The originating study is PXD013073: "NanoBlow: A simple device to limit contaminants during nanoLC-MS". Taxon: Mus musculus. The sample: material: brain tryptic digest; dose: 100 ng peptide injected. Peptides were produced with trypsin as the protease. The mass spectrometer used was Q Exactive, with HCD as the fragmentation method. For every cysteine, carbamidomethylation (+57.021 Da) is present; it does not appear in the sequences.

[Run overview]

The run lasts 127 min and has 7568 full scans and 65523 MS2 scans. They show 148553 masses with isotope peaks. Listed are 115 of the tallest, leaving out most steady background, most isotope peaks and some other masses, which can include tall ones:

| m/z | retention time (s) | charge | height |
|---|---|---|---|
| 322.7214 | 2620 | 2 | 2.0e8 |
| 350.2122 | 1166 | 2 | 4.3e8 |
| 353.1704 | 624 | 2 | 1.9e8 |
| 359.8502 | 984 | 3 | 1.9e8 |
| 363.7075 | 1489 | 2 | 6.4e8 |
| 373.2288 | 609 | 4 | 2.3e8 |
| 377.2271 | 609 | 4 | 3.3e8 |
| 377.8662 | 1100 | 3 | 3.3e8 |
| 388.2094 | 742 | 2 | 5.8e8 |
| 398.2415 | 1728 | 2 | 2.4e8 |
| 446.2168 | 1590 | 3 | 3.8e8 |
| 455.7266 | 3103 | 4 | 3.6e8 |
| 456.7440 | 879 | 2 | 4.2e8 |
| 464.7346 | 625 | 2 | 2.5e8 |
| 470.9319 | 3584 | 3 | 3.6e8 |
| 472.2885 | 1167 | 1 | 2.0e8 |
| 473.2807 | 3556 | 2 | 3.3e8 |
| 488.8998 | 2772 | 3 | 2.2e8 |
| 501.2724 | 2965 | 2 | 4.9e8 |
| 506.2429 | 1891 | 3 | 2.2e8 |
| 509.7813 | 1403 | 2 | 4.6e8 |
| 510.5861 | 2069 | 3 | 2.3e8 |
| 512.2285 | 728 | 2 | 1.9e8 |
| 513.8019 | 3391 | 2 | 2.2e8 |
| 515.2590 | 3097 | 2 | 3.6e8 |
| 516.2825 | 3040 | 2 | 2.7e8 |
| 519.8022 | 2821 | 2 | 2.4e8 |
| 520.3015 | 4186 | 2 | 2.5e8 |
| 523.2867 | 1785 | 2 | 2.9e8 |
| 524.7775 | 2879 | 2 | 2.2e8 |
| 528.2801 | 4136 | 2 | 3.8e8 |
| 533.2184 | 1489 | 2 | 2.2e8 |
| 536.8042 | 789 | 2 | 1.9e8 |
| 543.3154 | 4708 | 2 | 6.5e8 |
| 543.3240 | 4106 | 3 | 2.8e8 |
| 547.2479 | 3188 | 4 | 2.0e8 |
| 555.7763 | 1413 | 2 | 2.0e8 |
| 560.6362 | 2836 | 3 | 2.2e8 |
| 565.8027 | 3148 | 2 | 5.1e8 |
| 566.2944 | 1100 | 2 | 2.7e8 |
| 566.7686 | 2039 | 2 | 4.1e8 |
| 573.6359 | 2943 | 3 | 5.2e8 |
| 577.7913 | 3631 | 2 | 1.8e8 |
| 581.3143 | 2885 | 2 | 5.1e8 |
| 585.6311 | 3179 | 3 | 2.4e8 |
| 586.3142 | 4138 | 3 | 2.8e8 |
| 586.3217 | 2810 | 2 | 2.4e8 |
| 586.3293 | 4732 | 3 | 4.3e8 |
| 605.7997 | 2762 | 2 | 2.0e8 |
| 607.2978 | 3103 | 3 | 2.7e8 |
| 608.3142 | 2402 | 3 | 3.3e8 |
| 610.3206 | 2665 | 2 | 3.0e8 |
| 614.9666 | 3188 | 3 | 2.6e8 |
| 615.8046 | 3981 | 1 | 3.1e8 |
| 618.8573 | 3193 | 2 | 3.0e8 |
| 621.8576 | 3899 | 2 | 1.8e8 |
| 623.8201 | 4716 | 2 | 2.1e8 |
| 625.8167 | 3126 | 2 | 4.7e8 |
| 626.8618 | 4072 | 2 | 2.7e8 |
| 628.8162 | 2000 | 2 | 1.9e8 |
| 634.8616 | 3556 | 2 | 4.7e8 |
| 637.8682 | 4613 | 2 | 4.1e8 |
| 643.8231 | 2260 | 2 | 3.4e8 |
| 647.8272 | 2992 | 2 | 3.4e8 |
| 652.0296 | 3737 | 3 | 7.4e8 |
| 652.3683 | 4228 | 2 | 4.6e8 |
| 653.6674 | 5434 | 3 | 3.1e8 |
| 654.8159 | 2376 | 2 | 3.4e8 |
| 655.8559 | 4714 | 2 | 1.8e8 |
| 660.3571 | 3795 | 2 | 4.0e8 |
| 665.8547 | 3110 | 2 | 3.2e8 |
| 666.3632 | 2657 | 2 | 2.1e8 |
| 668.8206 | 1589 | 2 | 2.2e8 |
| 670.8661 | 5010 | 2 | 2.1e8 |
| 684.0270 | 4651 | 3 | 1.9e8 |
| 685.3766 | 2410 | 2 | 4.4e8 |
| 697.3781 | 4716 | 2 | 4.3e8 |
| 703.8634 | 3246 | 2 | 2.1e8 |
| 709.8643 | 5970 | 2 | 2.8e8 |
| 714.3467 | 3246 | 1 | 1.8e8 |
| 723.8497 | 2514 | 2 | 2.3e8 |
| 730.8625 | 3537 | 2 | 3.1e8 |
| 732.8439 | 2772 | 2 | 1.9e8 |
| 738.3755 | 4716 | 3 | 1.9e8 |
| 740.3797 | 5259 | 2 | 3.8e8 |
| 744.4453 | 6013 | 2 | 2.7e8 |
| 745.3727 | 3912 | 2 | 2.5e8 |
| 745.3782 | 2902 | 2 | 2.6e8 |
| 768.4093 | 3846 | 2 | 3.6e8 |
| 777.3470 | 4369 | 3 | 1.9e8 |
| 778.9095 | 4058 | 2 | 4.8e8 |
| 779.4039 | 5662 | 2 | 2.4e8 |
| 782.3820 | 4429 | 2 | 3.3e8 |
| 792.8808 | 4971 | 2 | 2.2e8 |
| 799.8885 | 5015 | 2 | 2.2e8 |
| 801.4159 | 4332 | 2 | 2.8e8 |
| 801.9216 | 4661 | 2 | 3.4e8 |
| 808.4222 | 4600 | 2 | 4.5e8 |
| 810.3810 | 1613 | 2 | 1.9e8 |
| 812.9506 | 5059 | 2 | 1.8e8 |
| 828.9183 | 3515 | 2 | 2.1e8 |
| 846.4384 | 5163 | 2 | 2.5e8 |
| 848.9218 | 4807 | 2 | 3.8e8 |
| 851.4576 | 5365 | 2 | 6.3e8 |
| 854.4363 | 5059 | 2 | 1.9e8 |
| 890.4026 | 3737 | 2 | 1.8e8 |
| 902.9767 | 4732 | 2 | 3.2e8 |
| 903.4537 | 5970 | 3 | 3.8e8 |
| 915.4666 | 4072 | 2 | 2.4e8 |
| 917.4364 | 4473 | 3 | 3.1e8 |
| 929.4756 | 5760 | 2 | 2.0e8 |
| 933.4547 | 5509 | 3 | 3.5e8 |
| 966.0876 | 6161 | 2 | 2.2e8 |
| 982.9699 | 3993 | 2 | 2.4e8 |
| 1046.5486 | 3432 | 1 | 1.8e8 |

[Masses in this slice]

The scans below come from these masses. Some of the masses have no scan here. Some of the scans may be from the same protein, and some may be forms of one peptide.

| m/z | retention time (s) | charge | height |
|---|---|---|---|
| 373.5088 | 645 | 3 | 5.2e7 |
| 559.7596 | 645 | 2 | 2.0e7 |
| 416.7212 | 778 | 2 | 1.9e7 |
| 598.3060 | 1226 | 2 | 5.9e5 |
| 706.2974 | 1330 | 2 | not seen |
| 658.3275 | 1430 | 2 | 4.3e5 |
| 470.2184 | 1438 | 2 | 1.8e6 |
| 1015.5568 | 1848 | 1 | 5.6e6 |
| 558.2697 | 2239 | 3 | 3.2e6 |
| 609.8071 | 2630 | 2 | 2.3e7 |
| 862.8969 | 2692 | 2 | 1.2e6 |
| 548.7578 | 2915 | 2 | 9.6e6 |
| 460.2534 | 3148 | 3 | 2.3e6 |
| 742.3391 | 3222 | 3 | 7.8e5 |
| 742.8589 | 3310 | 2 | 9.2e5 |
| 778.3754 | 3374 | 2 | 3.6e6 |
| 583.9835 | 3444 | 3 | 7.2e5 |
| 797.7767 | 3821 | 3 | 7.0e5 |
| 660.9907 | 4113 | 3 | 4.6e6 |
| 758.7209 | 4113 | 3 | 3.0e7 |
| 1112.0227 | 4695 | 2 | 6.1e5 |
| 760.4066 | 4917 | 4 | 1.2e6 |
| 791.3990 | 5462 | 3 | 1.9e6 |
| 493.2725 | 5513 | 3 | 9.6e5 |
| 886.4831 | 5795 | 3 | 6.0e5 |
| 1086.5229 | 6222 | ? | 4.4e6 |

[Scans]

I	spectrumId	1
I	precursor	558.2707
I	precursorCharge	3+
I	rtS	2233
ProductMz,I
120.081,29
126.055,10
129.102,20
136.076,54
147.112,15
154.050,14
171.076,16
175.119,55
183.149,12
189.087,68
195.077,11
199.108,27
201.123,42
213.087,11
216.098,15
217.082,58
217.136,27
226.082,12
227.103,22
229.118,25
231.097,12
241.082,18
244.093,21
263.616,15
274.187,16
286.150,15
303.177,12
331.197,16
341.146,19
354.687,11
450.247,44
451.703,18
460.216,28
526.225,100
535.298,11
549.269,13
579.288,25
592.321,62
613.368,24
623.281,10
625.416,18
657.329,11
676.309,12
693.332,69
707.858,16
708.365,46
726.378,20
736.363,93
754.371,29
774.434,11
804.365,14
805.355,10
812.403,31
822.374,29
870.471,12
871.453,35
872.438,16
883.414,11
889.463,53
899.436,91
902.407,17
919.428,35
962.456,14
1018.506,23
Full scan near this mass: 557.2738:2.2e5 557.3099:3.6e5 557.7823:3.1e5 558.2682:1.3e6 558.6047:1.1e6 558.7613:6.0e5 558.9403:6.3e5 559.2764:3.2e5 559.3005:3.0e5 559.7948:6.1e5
Peak assignments: {"y1": 175.119, "y2": 303.177, "y3": 450.247, "y4": 579.288, "y5": 693.332, "y6": 822.374, "y7": 919.428, "y7++": 460.216, "y11++": 707.858, "b6": 754.371, "y2-NH3": 286.150, "y5-NH3": 676.309, "y6-H2O": 804.365, "y6-NH3": 805.355, "y7-NH3": 902.407, "y7-NH3++": 451.703, "b2-H2O": 241.082, "b4-H2O": 526.225, "b4-H2O++": 263.616, "b5-H2O": 623.281, "b6-H2O": 736.363, "b8-H2O": 962.456, "a2": 231.097, "a6": 726.378, "PE-CO internal": 199.108, "EN-CO internal": 216.098, "EN-H2O internal": 226.082, "PE internal": 227.103, "EN internal": 244.093, "PEN internal": 341.146, "Imm-F": 120.081}
Best match: EEERPLPENEFQR (99%)
Protein: Potassium voltage-gated channel subfamily A member 2 (Kcna2, P63141)

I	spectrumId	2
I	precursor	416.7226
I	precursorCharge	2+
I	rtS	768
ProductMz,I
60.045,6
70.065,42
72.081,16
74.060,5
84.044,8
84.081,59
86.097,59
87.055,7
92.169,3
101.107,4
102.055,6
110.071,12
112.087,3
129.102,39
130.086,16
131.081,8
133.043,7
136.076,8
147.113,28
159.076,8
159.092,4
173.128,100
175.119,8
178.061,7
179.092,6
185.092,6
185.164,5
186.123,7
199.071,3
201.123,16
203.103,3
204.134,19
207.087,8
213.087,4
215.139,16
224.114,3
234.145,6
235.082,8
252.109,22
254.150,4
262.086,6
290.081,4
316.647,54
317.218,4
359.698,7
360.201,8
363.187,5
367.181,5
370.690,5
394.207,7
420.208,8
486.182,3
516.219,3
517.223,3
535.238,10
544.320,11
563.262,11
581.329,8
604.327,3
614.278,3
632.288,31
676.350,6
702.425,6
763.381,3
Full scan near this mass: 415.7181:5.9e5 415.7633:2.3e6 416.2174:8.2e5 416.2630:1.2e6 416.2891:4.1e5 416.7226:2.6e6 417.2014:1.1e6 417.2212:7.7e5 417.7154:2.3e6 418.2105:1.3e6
Peak assignments: {"y1": 175.119, "y3": 360.201, "y5": 544.320, "a1": 101.107, "Imm-K-NH3": 84.081, "Imm-L/I": 86.097, "Imm-N": 87.055, "Imm-R-NH3": 112.087, "Imm-C(cam)": 133.043}
Best match: KCAINAR (45%)
Protein: CDKN1A interacting zinc finger protein 1 (Ciz1, Q8VEH2), if the peptide is right

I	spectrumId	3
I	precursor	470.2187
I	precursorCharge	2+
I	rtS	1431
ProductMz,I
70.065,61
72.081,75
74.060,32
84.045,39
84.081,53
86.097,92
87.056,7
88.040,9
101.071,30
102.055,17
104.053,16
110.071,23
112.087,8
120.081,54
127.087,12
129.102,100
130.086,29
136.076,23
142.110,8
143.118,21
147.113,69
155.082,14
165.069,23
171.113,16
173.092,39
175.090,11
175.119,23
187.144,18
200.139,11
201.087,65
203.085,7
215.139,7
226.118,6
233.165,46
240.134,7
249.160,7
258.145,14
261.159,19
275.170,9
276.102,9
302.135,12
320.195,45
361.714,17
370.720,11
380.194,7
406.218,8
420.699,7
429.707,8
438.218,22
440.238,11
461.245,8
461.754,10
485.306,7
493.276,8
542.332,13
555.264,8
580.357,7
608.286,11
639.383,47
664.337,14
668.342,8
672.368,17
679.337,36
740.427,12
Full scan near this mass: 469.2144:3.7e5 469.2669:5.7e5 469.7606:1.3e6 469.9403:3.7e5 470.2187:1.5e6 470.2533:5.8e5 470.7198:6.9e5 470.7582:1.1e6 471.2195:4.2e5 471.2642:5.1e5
Peak assignments: {"y1": 147.113, "y2": 275.170, "y5": 664.337, "b2": 276.102, "y1-H2O": 129.102, "y1-NH3": 130.086, "y2-NH3": 258.145, "parent-CH4SO++": 438.218, "Imm-E-H2O": 84.045, "Imm-K-NH3": 84.081, "Imm-L/I": 86.097, "Imm-Q": 101.071, "Imm-E": 102.055, "Imm-M": 104.053}
Best match: M(ox)QEM(ox)LQK (99%)
Protein: Septin-5 (Septin5, Q9Z2Q6)

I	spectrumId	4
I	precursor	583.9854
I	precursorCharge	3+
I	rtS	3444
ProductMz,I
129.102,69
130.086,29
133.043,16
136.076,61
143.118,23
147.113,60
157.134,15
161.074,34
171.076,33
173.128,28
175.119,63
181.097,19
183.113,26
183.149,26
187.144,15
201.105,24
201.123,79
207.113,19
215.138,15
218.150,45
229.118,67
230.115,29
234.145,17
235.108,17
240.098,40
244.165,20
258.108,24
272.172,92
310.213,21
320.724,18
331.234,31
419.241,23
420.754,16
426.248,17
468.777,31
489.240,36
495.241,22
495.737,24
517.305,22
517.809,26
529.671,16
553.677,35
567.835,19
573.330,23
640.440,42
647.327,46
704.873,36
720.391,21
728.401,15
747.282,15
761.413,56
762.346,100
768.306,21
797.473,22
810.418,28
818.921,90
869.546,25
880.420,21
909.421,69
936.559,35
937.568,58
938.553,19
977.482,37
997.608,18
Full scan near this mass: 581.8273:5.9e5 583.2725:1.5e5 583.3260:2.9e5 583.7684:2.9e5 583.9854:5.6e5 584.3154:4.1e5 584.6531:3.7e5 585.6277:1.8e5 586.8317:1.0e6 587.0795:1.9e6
Peak assignments: {"y1": 147.113, "y2": 218.150, "y3": 331.234, "y6": 640.440, "y6++": 320.724, "y9": 869.546, "y10": 997.608, "y11++": 567.835, "y13++": 704.873, "y14++": 761.413, "y15++": 818.921, "b2": 229.118, "y1-H2O": 129.102, "y1-NH3": 130.086, "y15-NH3++": 810.418, "a2": 201.123, "GAT internal": 230.115, "PLV internal": 310.213, "Imm-C(cam)": 133.043}
Best match: IDICNHQGATPLVLAK (99%)
Protein: Ankyrin repeat domain-containing protein 46 (Ankrd46, Q8BTZ5)

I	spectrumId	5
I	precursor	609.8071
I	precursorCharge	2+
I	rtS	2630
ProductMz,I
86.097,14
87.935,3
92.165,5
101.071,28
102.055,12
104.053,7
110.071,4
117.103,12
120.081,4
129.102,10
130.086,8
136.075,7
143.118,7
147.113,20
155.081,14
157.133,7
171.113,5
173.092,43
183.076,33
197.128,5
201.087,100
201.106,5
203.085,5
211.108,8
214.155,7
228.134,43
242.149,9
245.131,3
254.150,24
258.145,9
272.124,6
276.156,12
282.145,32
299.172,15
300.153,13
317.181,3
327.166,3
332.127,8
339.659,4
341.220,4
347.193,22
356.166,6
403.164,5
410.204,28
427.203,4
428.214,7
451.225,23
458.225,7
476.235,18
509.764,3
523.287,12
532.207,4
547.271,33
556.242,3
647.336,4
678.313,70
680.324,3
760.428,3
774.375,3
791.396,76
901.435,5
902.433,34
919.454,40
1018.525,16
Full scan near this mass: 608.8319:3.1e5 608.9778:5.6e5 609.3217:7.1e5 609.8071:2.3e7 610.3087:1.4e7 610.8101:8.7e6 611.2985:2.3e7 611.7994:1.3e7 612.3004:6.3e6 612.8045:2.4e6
Peak assignments: {"y1": 147.113, "y2": 276.156, "y3": 347.193, "y4": 476.235, "y5": 547.271, "y6": 678.313, "y6++": 339.659, "y7": 791.396, "y8": 919.454, "y9": 1018.525, "y9++": 509.764, "b2": 201.087, "b3": 300.153, "b4": 428.214, "y1-H2O": 129.102, "y1-NH3": 130.086, "y2-H2O": 258.145, "y4-H2O": 458.225, "y7-NH3": 774.375, "y8-NH3": 902.433, "y8-H2O++": 451.225, "b2-H2O": 183.076, "b3-H2O": 282.145, "b4-H2O": 410.204, "b5-H2O": 523.287, "a1": 102.055, "a2": 173.092, "AV-CO internal": 143.118, "AV internal": 171.113, "MA internal": 203.085, "QL-CO internal": 214.155, "VQ internal": 228.134, "QL internal": 242.149, "LM internal": 245.131, "AEA internal": 272.124, "AVQ internal": 299.172, "MAE internal": 332.127, "VQL internal": 341.220, "MAEA internal": 403.164, "Imm-L/I": 86.097, "Imm-Q": 101.071, "Imm-M": 104.053}
Best match: EAVQLMAEAEK (99%)
Protein: Beta-soluble NSF attachment protein (Napb, P28663)

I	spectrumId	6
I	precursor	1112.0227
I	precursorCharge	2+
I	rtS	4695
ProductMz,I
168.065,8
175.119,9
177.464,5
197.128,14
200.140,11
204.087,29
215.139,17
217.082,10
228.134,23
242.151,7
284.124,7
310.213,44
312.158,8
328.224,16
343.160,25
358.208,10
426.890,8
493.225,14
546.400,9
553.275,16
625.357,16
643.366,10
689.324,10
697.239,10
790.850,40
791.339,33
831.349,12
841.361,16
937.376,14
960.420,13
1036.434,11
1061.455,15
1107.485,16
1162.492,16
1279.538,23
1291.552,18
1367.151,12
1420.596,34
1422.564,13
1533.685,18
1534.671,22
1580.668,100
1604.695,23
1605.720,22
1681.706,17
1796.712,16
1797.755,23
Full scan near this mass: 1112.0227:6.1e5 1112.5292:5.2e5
Peak assignments: {"y3": 493.225, "y7": 937.376, "y8": 1036.434, "y9": 1107.485, "y11": 1279.538, "y14": 1580.668, "y14++": 790.850, "y15": 1681.706, "y15++": 841.361, "b2": 215.139, "b3": 328.224, "b6": 643.366, "b2-H2O": 197.128, "b3-H2O": 310.213, "b6-H2O": 625.357, "DT internal": 217.082, "GDAV internal": 343.160}
Best match: LTIVDTPGFGDAVNNSECWK (90%)
Protein: Septin-5 (Septin5, Q9Z2Q6)

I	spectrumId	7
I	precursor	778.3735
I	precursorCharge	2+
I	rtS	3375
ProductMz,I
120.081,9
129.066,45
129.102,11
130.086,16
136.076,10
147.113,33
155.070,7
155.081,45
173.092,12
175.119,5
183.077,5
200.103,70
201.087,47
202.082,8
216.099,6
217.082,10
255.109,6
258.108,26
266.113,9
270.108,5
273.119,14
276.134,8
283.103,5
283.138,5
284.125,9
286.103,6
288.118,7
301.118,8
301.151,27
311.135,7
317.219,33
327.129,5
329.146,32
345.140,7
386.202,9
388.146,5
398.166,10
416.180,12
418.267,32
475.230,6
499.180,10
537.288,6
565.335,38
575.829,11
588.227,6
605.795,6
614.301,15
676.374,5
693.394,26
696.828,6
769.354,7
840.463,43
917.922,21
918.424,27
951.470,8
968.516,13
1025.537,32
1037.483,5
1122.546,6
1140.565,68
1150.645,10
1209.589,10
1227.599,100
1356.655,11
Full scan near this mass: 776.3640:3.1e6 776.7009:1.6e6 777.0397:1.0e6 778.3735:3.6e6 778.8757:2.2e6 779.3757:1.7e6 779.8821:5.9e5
Peak assignments: {"y1": 147.113, "y3": 317.219, "y4": 418.267, "y5": 565.335, "y6": 693.394, "y7": 840.463, "y8": 968.516, "y9": 1025.537, "y10": 1140.565, "y11": 1227.599, "y11++": 614.301, "y12": 1356.655, "b2": 129.066, "b3": 200.103, "b4": 329.146, "b5": 416.180, "b7": 588.227, "y1-H2O": 129.102, "y1-NH3": 130.086, "y6-NH3": 676.374, "y11-H2O": 1209.589, "y11-NH3++": 605.795, "b4-H2O": 311.135, "b5-H2O": 398.166, "a4": 301.151, "AE-CO internal": 173.092, "AE-H2O internal": 183.077, "AE internal": 201.087, "ES internal": 217.082, "GAE internal": 258.108, "AES-H2O internal": 270.108, "QF internal": 276.134, "AES internal": 288.118, "GAES internal": 345.140, "SDGQ internal": 388.146, "Imm-F": 120.081}
Best match: AGAESDGQFQFTGIK (99%)
Protein: ATP synthase F(0) complex subunit k, mitochondrial (Atp5mk, Q78IK2)

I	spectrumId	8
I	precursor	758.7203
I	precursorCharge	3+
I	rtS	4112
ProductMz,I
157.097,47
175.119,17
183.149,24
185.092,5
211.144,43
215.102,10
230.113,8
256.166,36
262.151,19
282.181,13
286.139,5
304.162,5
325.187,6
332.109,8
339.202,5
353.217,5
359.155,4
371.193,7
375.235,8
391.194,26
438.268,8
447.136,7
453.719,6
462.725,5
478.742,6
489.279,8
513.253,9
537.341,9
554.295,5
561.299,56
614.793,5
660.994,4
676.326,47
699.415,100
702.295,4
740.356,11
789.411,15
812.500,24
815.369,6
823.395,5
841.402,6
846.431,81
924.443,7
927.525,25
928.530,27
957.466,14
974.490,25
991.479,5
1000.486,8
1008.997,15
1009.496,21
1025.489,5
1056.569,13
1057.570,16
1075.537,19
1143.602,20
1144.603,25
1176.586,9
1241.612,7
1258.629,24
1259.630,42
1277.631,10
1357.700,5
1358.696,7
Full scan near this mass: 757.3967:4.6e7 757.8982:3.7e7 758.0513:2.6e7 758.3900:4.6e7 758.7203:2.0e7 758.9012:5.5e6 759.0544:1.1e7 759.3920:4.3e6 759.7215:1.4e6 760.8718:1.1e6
Peak assignments: none
Best match: not identified

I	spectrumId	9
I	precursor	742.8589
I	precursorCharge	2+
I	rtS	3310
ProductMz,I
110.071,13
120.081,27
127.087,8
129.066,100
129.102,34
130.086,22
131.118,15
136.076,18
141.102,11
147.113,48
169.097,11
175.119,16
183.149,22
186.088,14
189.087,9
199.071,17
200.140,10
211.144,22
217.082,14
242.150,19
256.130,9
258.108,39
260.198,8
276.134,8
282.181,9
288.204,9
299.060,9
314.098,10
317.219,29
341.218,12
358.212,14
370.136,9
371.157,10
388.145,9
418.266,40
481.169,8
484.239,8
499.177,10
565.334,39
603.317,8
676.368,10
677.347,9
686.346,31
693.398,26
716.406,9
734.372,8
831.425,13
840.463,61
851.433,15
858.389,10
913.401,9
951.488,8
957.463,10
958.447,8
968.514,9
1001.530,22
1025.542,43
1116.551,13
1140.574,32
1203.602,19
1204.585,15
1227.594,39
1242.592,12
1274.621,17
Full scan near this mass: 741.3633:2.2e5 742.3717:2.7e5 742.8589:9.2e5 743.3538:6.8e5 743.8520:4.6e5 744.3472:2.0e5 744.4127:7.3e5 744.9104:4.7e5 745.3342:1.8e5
Against scan 7, the neutral mass is about 71.03 Da lighter. Recurring here: that scan's y4, y5, y6, y7, y8, y9, y10 and y11.
Peak assignments: {"y1": 147.113, "y2": 260.198, "y3": 317.219, "y4": 418.266, "y5": 565.334, "y6": 693.398, "y7": 840.463, "y8": 968.514, "y9": 1025.542, "y10": 1140.574, "y11": 1227.594, "b2": 129.066, "b3": 258.108, "y1-H2O": 129.102, "y1-NH3": 130.086, "y6-NH3": 676.368, "y8-NH3": 951.488, "b6-H2O": 499.177, "GQ internal": 186.088, "ES-CO internal": 189.087, "ES-H2O internal": 199.071, "ES internal": 217.082, "QF internal": 276.134, "SDGQ internal": 388.145, "Imm-F": 120.081}
Best match: GAESDGQFQFTGIK (99%)
Protein: ATP synthase F(0) complex subunit k, mitochondrial (Atp5mk, Q78IK2)

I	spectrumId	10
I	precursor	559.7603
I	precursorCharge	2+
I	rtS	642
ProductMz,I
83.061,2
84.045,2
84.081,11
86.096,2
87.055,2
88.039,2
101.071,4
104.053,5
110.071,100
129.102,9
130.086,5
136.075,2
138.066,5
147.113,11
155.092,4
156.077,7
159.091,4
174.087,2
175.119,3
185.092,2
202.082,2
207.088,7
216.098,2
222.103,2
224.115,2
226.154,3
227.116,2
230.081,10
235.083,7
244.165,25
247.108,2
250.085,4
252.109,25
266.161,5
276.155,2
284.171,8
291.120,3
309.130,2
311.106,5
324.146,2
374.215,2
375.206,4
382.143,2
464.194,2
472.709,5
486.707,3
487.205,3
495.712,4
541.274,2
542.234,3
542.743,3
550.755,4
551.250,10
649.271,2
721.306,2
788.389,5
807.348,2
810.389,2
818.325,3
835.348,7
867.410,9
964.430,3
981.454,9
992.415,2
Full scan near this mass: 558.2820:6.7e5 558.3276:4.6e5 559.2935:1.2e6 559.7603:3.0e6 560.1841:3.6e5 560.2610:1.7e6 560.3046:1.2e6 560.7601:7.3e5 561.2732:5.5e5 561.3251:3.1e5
Peak assignments: {"y1": 147.113, "y2": 284.171, "y6": 810.389, "y7": 867.410, "y8": 981.454, "b2": 252.109, "b3": 309.130, "b6": 649.271, "b7": 835.348, "b8++": 486.707, "y1-H2O": 129.102, "y1-NH3": 130.086, "y2-H2O": 266.161, "y8-NH3": 964.430, "b2-NH3": 235.083, "b3-H2O": 291.120, "b7-NH3": 818.325, "a2": 224.115, "a7": 807.348, "parent-H2O++": 550.755, "parent-NH3++": 551.250, "WH internal": 324.146, "Imm-E-H2O": 84.045, "Imm-K-NH3": 84.081, "Imm-N": 87.055, "Imm-H": 110.071, "Imm-W": 159.091, "b8++ M+1": 487.205}
Best match: HNGPENWHK (99%)
Protein: Carbonic anhydrase 2 (Ca2, P00920)

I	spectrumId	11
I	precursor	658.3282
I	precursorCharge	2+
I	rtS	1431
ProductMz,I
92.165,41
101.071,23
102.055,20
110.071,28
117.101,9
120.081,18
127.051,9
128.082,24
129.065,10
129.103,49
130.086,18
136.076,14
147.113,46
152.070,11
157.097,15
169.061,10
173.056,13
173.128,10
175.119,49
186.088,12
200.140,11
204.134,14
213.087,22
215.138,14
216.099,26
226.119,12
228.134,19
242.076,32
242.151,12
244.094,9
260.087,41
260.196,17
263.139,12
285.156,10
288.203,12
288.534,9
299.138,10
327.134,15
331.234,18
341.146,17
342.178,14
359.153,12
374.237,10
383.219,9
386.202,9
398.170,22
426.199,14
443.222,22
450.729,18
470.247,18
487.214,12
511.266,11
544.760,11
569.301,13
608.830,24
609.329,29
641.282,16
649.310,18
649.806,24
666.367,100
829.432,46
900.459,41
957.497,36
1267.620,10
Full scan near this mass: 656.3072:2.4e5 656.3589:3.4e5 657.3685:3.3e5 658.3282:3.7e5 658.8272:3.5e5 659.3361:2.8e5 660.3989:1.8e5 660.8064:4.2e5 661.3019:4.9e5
Peak assignments: {"y1": 175.119, "y3": 383.219, "y4": 470.247, "y6": 666.367, "y7": 829.432, "y8": 957.497, "b2": 173.056, "b3": 260.087, "b4": 359.153, "b5": 487.214, "b3-H2O": 242.076, "b4-H2O": 341.146, "parent-H2O++": 649.310, "parent-NH3++": 649.806, "Imm-Q": 101.071, "Imm-H": 110.071, "Imm-Y": 136.076}
Best match: DGSVQYPVSHAR (99%)
Protein: Hyaluronan and proteoglycan link protein 4 (Hapln4, Q80WM4)

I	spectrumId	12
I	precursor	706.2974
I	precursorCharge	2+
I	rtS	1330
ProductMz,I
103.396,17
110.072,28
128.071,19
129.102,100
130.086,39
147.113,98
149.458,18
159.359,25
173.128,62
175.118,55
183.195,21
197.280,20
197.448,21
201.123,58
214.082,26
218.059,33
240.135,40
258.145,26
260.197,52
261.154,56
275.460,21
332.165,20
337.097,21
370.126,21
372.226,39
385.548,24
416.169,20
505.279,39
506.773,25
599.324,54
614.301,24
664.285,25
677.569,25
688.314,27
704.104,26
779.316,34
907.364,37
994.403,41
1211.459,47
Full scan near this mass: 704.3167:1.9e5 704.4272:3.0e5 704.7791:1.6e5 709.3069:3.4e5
Peak assignments: {"y1": 147.113, "y2": 260.197, "y5": 664.285, "y6": 779.316, "y8": 994.403, "y10": 1211.459, "b2": 201.123, "b3": 258.145, "y1-H2O": 129.102, "y1-NH3": 130.086, "b3-H2O": 240.135, "a2": 173.128}
Best match: LSGCSQDCEDLK (99%)
Protein: Prolow-density lipoprotein receptor-related protein 1 (Lrp1, Q91ZX7)

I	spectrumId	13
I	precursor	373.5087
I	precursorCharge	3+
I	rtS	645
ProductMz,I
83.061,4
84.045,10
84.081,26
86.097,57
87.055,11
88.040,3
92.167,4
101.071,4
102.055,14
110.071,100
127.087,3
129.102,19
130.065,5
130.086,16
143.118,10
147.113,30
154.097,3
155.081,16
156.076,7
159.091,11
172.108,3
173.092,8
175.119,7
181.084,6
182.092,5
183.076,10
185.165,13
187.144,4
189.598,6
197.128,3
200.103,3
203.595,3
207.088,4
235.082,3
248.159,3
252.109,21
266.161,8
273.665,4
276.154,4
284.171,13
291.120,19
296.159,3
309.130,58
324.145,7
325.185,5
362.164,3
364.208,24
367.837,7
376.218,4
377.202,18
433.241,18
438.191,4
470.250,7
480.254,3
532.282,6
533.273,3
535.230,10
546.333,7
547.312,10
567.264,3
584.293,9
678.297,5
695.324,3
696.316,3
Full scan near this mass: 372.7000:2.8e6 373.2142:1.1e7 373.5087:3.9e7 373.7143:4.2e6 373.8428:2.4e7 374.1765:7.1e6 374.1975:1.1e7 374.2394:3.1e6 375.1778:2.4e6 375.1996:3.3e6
The same neutral mass as scan 10, in a different charge state and at about the same time. Recurring here: scan 10's b2, b3, y1 and y2.
Peak assignments: {"y1": 147.113, "y2": 284.171, "y3": 470.250, "y4": 584.293, "b2": 252.109, "b3": 309.130, "b4++": 203.595, "b5": 535.230, "y1-H2O": 129.102, "y1-NH3": 130.086, "y2-H2O": 266.161, "y4-NH3": 567.264, "y5-H2O": 695.324, "y5-NH3": 696.316, "b2-NH3": 235.082, "b3-H2O": 291.120, "parent-NH3+++": 367.837, "GP-CO internal": 127.087, "GP internal": 155.081, "WH internal": 324.145, "NWH internal": 438.191, "Imm-E-H2O": 84.045, "Imm-K-NH3": 84.081, "Imm-N": 87.055, "Imm-E": 102.055, "Imm-H": 110.071, "Imm-W": 159.091}
Best match: HNGPENWHK (99%)
Protein: Carbonic anhydrase 2 (Ca2, P00920)

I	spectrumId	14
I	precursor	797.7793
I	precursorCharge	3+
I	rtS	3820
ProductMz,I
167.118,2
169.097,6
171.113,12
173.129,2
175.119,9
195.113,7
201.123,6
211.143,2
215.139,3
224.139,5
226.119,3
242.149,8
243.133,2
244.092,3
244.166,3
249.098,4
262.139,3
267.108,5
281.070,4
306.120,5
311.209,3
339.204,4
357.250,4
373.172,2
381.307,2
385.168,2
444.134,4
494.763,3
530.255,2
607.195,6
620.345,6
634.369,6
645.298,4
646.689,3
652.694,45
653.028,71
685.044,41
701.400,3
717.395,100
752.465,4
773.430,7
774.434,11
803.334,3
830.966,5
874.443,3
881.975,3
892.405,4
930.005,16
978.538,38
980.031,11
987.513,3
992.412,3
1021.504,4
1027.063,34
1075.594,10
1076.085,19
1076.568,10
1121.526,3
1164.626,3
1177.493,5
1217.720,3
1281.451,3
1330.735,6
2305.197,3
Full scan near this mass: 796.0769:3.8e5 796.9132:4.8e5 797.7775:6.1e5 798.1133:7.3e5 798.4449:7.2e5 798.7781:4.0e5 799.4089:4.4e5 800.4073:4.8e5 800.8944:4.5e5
Peak assignments: {"y1": 175.119, "y6": 634.369, "y11": 1217.720, "y13++": 701.400, "y16++": 830.966, "y18++": 930.005, "y19++": 978.538, "y20++": 1027.063, "y21++": 1075.594, "y21+++": 717.395, "b2": 171.113, "b3": 242.149, "b4": 339.204, "y7-NH3": 773.430, "b3-H2O": 224.139, "a4": 311.209}
Best match: GLAPPPPTSATPSLLSNRPPPPAR (90%)
Protein: WAS/WASL-interacting protein family member 2 (Wipf2, Q6PEV3)

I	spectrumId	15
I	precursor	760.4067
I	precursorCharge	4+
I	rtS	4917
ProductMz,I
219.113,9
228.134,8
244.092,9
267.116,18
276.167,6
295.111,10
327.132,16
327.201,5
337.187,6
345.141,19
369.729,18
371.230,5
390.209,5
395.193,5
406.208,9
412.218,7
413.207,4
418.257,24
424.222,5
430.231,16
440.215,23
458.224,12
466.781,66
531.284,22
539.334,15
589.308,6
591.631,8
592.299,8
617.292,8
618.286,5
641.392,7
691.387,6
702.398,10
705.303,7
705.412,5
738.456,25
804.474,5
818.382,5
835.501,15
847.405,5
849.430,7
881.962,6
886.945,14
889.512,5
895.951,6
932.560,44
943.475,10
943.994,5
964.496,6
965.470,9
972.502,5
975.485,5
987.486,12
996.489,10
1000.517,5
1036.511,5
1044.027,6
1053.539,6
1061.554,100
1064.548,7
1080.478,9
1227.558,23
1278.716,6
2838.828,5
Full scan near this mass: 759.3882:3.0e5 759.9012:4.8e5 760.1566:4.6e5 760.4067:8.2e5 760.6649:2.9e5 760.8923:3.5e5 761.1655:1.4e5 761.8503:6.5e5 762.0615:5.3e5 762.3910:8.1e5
Peak assignments: {"y7": 641.392, "y8": 738.456, "y8++": 369.729, "y9": 835.501, "y9++": 418.257, "y10": 932.560, "y10++": 466.781, "b21++": 996.489, "b21-H2O++": 987.486, "b22-H2O++": 1044.027, "GLG internal": 228.134, "PPAA internal": 337.187, "LGSL internal": 371.230, "PGLGS internal": 412.218, "PPAAS internal": 424.222}
Best match: NSPGLGSLVSPHGPHMPPAASIPPPPGLGGIK as its M+2 isotope (40%); or N(deam)SPGLGSLVSPHGPHMPPAASIPPPPGLGGIK as its M+1 isotope (20%)
Either deamidation, or the instrument picked a heavier isotope.
Protein: RING finger protein 214 (Rnf214, Q8BFU3), if the peptide is right

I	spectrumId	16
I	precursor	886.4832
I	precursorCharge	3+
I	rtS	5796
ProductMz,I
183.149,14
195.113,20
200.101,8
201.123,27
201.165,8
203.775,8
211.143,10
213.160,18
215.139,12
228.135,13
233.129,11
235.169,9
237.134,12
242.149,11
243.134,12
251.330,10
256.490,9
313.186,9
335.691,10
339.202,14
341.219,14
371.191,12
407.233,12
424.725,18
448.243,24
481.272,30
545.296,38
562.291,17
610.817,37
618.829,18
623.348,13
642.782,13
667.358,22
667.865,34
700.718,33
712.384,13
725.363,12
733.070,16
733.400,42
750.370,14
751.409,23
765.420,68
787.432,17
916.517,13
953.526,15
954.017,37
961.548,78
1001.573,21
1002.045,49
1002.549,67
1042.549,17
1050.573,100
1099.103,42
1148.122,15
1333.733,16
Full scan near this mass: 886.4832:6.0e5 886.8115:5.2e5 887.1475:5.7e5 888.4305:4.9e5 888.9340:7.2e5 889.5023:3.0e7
Peak assignments: {"y5": 623.348, "y6": 751.409, "y8": 961.548, "y8++": 481.272, "y11": 1333.733, "y16++": 953.526, "y17++": 1002.045, "y18++": 1050.573, "y19++": 1099.103, "y20+++": 765.420, "b2": 201.123, "b17++": 954.017, "y6-H2O": 733.400, "PLQ internal": 339.202, "y17++ M+1": 1002.549}
Best match: SLYPPPPPPQHLQMLPLQLSTFR (90%)
Protein: Metabotropic glutamate receptor 1 (Grm1, P97772)

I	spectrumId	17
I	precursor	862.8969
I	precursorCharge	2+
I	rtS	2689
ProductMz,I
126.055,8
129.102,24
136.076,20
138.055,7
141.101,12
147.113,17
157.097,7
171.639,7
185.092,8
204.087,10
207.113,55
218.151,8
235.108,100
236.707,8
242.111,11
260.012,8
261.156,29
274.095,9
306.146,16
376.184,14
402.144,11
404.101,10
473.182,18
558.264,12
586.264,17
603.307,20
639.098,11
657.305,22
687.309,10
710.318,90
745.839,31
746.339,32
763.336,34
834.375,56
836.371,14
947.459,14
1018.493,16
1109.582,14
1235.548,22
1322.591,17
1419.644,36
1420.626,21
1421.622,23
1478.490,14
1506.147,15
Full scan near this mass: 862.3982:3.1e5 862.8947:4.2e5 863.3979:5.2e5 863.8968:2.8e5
Peak assignments: {"y1": 147.113, "y2": 261.156, "y3": 376.184, "y6": 603.307, "y7": 763.336, "y8": 834.375, "y9": 947.459, "y10": 1018.493, "y12": 1235.548, "y13": 1322.591, "y14": 1419.644, "y14++": 710.318, "y15++": 745.839, "b2": 235.108, "b3": 306.146, "y1-H2O": 129.102, "a2": 207.113, "PS-CO internal": 157.097, "PS internal": 185.092, "PSG internal": 242.111, "PSGC internal": 402.144, "PSGCA internal": 473.182, "PSGCAI internal": 586.264, "Imm-Y": 136.076, "y15++ M+1": 746.339}
Best match: AYAPSGCAIACGGLDNK (99%)
Protein: Guanine nucleotide-binding protein subunit beta-5 (Gnb5, P62881)

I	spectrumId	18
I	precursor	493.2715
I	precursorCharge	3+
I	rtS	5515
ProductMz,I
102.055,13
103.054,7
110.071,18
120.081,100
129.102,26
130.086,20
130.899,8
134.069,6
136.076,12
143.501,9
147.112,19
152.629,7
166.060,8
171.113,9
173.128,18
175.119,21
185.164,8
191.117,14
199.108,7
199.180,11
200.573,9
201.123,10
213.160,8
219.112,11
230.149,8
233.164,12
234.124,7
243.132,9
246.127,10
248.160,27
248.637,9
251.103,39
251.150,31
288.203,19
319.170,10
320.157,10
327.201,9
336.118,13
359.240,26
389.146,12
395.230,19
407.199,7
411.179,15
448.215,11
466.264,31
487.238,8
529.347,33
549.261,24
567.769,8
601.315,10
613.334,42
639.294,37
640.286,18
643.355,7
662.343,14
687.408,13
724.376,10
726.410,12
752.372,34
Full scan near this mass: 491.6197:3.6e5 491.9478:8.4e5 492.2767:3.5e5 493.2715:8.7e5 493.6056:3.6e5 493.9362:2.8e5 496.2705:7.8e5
Peak assignments: {"y1": 147.112, "y2": 248.160, "y3": 395.230, "y4": 466.264, "y5": 613.334, "y6": 726.410, "b2": 251.150, "b3": 411.179, "b5": 639.294, "b6": 752.372, "y1-H2O": 129.102, "y1-NH3": 130.086, "y2-H2O": 230.149, "a6": 724.376, "FA-CO internal": 191.117, "FA internal": 219.112, "AFT internal": 320.157, "CLD internal": 389.146, "Imm-H": 110.071, "Imm-F": 120.081}
Best match: IHCLDILFAFTK (99%)
Protein: Sodium channel protein type 2 subunit alpha (Scn2a, B1AWN6) (or a close relative)
Probably co-isolated: CLAAALIVLTESGR [z=3] - y1 175.119, y3 319.170, y4 448.215, y5 549.261, y6 662.343

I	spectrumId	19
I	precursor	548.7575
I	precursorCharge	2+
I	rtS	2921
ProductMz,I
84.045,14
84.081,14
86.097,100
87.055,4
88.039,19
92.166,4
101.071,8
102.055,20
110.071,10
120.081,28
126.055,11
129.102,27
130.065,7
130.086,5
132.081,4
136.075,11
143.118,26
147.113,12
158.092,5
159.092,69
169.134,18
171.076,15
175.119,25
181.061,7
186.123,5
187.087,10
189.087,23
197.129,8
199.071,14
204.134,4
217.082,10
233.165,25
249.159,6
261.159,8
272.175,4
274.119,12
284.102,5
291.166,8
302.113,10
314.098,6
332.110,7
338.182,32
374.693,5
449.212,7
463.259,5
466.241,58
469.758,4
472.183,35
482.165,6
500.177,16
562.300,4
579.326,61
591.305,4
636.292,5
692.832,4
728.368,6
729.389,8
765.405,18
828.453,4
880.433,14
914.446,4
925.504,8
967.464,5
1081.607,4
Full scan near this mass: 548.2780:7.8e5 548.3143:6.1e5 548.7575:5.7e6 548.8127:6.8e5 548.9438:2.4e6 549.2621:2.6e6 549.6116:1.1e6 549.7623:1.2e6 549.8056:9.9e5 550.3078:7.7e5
Peak assignments: {"y1": 175.119, "y2": 338.182, "y3": 466.241, "y4": 579.326, "y5": 765.405, "y6": 880.433, "y7": 967.464, "b2": 217.082, "b3": 332.110, "y1-NH3": 158.092, "y3-NH3": 449.212, "y4-NH3": 562.300, "y5-NH3++": 374.693, "b2-H2O": 199.071, "b3-H2O": 314.098, "b4-H2O": 500.177, "a1": 102.055, "a2": 189.087, "DW-CO internal": 274.119, "DW internal": 302.113, "Imm-E-H2O": 84.045, "Imm-L/I": 86.097, "Imm-D": 88.039, "Imm-Q": 101.071, "Imm-Y": 136.075, "Imm-W": 159.092}
Best match: ESDWLQYR (99%)
Protein: Amphiphysin (Amph, Q7TQF7)

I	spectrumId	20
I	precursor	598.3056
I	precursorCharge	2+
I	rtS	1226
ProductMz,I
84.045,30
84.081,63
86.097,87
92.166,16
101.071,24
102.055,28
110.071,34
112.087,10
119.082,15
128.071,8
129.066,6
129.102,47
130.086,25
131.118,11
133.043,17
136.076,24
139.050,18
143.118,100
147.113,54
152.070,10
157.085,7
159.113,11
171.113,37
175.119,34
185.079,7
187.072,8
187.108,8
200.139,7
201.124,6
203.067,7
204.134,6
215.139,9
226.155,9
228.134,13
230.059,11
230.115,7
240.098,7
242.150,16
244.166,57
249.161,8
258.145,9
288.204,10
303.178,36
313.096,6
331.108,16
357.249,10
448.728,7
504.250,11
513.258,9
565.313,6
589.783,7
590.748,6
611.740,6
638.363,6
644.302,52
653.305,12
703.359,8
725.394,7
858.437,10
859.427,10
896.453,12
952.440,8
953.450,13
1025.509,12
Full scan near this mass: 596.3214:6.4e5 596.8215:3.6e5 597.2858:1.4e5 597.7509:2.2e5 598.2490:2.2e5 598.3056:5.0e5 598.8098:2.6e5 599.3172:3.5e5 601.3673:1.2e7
Peak assignments: {"y1": 147.113, "y2": 244.166, "y3": 357.249, "y6": 638.363, "y7": 725.394, "y9": 896.453, "y9++": 448.728, "y10": 1025.509, "y10++": 513.258, "b2": 171.113, "b10": 952.440, "y1-H2O": 129.102, "y1-NH3": 130.086, "y2-H2O": 226.155, "y10-H2O++": 504.250, "a2": 143.118, "EG internal": 187.072, "Imm-E-H2O": 84.045, "Imm-K-NH3": 84.081, "Imm-L/I": 86.097, "Imm-E": 102.055, "Imm-H": 110.071}
Best match: GIEGNSSGHLPK (99%)
Protein: Zinc finger C2HC domain-containing protein 1A (Zc2hc1a, Q8BJH1)

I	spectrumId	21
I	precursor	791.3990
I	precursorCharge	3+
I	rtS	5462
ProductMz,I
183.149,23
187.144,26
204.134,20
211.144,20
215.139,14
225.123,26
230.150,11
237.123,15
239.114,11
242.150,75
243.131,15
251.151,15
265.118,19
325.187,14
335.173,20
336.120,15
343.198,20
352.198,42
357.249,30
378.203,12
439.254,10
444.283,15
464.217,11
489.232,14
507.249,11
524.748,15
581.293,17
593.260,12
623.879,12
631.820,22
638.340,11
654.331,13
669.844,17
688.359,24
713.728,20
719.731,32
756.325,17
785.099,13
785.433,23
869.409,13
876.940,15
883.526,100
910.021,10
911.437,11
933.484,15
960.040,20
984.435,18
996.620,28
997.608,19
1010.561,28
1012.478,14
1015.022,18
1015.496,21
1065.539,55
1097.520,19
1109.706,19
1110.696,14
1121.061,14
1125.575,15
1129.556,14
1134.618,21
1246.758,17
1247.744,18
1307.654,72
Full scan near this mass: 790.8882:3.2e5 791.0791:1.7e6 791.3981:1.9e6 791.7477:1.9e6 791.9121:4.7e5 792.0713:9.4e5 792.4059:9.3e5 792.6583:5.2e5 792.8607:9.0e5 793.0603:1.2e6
Peak assignments: {"y2": 204.134, "y3": 335.173, "y4": 464.217, "y5": 593.260, "y6": 756.325, "y7": 869.409, "y8": 984.435, "y9": 1097.520, "y11": 1307.654, "y11++": 654.331, "y15++": 876.940, "y16++": 933.484, "y17++": 1015.022, "y18++": 1065.539, "b2": 242.150, "b3": 343.198, "y19-NH3++": 1121.061, "b2-NH3": 225.123, "b3-H2O": 325.187, "b4-NH3": 489.232, "TYL internal": 378.203, "PIID internal": 439.254, "TYLE internal": 507.249}
Best match: IQTYLESTKPIIDLYEEMGK as its M+1 isotope (85%)
Protein: UMP-CMP kinase (Cmpk1, Q9DBP5)

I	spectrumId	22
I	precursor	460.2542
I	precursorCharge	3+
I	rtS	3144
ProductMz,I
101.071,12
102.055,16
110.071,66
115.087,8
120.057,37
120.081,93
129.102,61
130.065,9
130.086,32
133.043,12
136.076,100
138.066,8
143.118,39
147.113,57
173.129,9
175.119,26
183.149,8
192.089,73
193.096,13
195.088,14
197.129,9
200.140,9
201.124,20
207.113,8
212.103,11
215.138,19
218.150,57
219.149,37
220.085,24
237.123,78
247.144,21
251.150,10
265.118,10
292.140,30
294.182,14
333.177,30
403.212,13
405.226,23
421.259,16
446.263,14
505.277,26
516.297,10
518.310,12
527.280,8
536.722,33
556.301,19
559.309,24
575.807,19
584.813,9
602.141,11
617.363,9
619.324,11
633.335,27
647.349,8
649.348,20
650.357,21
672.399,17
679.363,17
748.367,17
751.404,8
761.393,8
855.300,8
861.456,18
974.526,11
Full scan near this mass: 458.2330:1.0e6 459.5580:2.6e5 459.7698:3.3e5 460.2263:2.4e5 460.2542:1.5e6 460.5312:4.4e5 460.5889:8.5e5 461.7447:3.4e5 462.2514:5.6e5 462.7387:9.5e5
Peak assignments: {"y1": 147.113, "y2": 294.182, "y4": 505.277, "y5": 619.324, "y6": 748.367, "y7": 861.456, "y8": 974.526, "y9++": 556.301, "y10++": 584.813, "y11++": 633.335, "b4": 405.226, "b5": 518.310, "y1-H2O": 129.102, "y1-NH3": 130.086, "y10-H2O++": 575.807, "a2": 183.149, "PGH internal": 292.140, "GHLL internal": 421.259, "PGHLLE internal": 647.349, "Imm-E": 102.055, "Imm-H": 110.071, "Imm-F": 120.081}
Best match: LPGHLLENPNFK (99%)
Protein: Metabotropic glutamate receptor 1 (Grm1, P97772)

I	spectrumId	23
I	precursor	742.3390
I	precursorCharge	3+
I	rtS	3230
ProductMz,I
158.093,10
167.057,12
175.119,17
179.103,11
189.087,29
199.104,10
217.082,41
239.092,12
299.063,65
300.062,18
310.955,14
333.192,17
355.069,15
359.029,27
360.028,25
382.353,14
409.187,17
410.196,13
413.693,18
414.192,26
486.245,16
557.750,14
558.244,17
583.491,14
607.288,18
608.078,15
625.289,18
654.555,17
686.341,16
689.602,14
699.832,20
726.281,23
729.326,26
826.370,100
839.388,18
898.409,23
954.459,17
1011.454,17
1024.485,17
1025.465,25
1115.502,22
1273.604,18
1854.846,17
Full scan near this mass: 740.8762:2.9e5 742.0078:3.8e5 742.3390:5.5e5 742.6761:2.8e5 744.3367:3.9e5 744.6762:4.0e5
Peak assignments: {"y6": 729.326, "y7": 826.370, "y7++": 413.693, "y9": 1011.454, "b2": 217.082, "b6": 625.289, "b9": 954.459, "b10++": 557.750, "b11++": 607.288, "b13++": 699.832, "a2": 189.087, "y7++ M+1": 414.192}
Best match: SELSAHLSECVNAPSTCSFK as its M+1 isotope (90%)
Protein: TNF receptor-associated factor 3 (Traf3, Q60803)

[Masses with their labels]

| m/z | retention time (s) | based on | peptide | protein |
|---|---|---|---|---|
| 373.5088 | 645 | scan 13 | HNGPENWHK | Ca2 |
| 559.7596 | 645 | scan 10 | HNGPENWHK | Ca2 |
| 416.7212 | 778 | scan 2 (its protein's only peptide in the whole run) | KCAINAR (only a guess) | Ciz1, if the peptide is right (rests on one peptide) |
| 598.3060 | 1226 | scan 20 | GIEGNSSGHLPK | Zc2hc1a |
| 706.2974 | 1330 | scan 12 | LSGCSQDCEDLK | Lrp1 |
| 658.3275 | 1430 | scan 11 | DGSVQYPVSHAR | Hapln4 |
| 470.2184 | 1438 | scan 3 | M(ox)QEM(ox)LQK | Septin5 |
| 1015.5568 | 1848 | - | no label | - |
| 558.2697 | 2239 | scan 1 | EEERPLPENEFQR | Kcna2 |
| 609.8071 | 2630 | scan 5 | EAVQLMAEAEK | Napb |
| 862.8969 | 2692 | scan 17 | AYAPSGCAIACGGLDNK | Gnb5 |
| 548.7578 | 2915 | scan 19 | ESDWLQYR | Amph |
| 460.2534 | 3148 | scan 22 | LPGHLLENPNFK | Grm1 |
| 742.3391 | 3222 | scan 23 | SELSAHLSECVNAPSTCSFK as its M+1 isotope | Traf3 |
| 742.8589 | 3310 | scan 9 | GAESDGQFQFTGIK | Atp5mk |
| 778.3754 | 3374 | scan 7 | AGAESDGQFQFTGIK | Atp5mk |
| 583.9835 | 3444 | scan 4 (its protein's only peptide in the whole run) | IDICNHQGATPLVLAK | Ankrd46 (rests on one peptide) |
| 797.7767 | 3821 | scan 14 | GLAPPPPTSATPSLLSNRPPPPAR | Wipf2 |
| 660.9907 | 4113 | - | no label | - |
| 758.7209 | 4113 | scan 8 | no label | - |
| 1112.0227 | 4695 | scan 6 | LTIVDTPGFGDAVNNSECWK | Septin5 |
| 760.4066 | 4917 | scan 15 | NSPGLGSLVSPHGPHMPPAASIPPPPGLGGIK as its M+2 isotope (only a guess) | Rnf214, if the peptide is right |
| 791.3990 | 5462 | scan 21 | IQTYLESTKPIIDLYEEMGK as its M+1 isotope | Cmpk1 |
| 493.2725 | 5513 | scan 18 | IHCLDILFAFTK | Scn2a (or a close relative) |
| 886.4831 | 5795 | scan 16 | SLYPPPPPPQHLQMLPLQLSTFR | Grm1 |
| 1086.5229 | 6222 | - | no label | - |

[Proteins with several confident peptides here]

- Scans 3 and 6: 2 peptides of Septin-5 (Septin5, Q9Z2Q6). These scans cover residues 104-123 and 355-361 of its 369 residues.
- Scans 7 and 9: 2 peptides of ATP synthase F(0) complex subunit k, mitochondrial (Atp5mk, Q78IK2). These scans cover residues 2-16 of its 58 residues.
- Scans 16 and 22: 2 peptides of Metabotropic glutamate receptor 1 (Grm1, P97772). These scans cover residues 380-391 and 1070-1092 of its 1199 residues.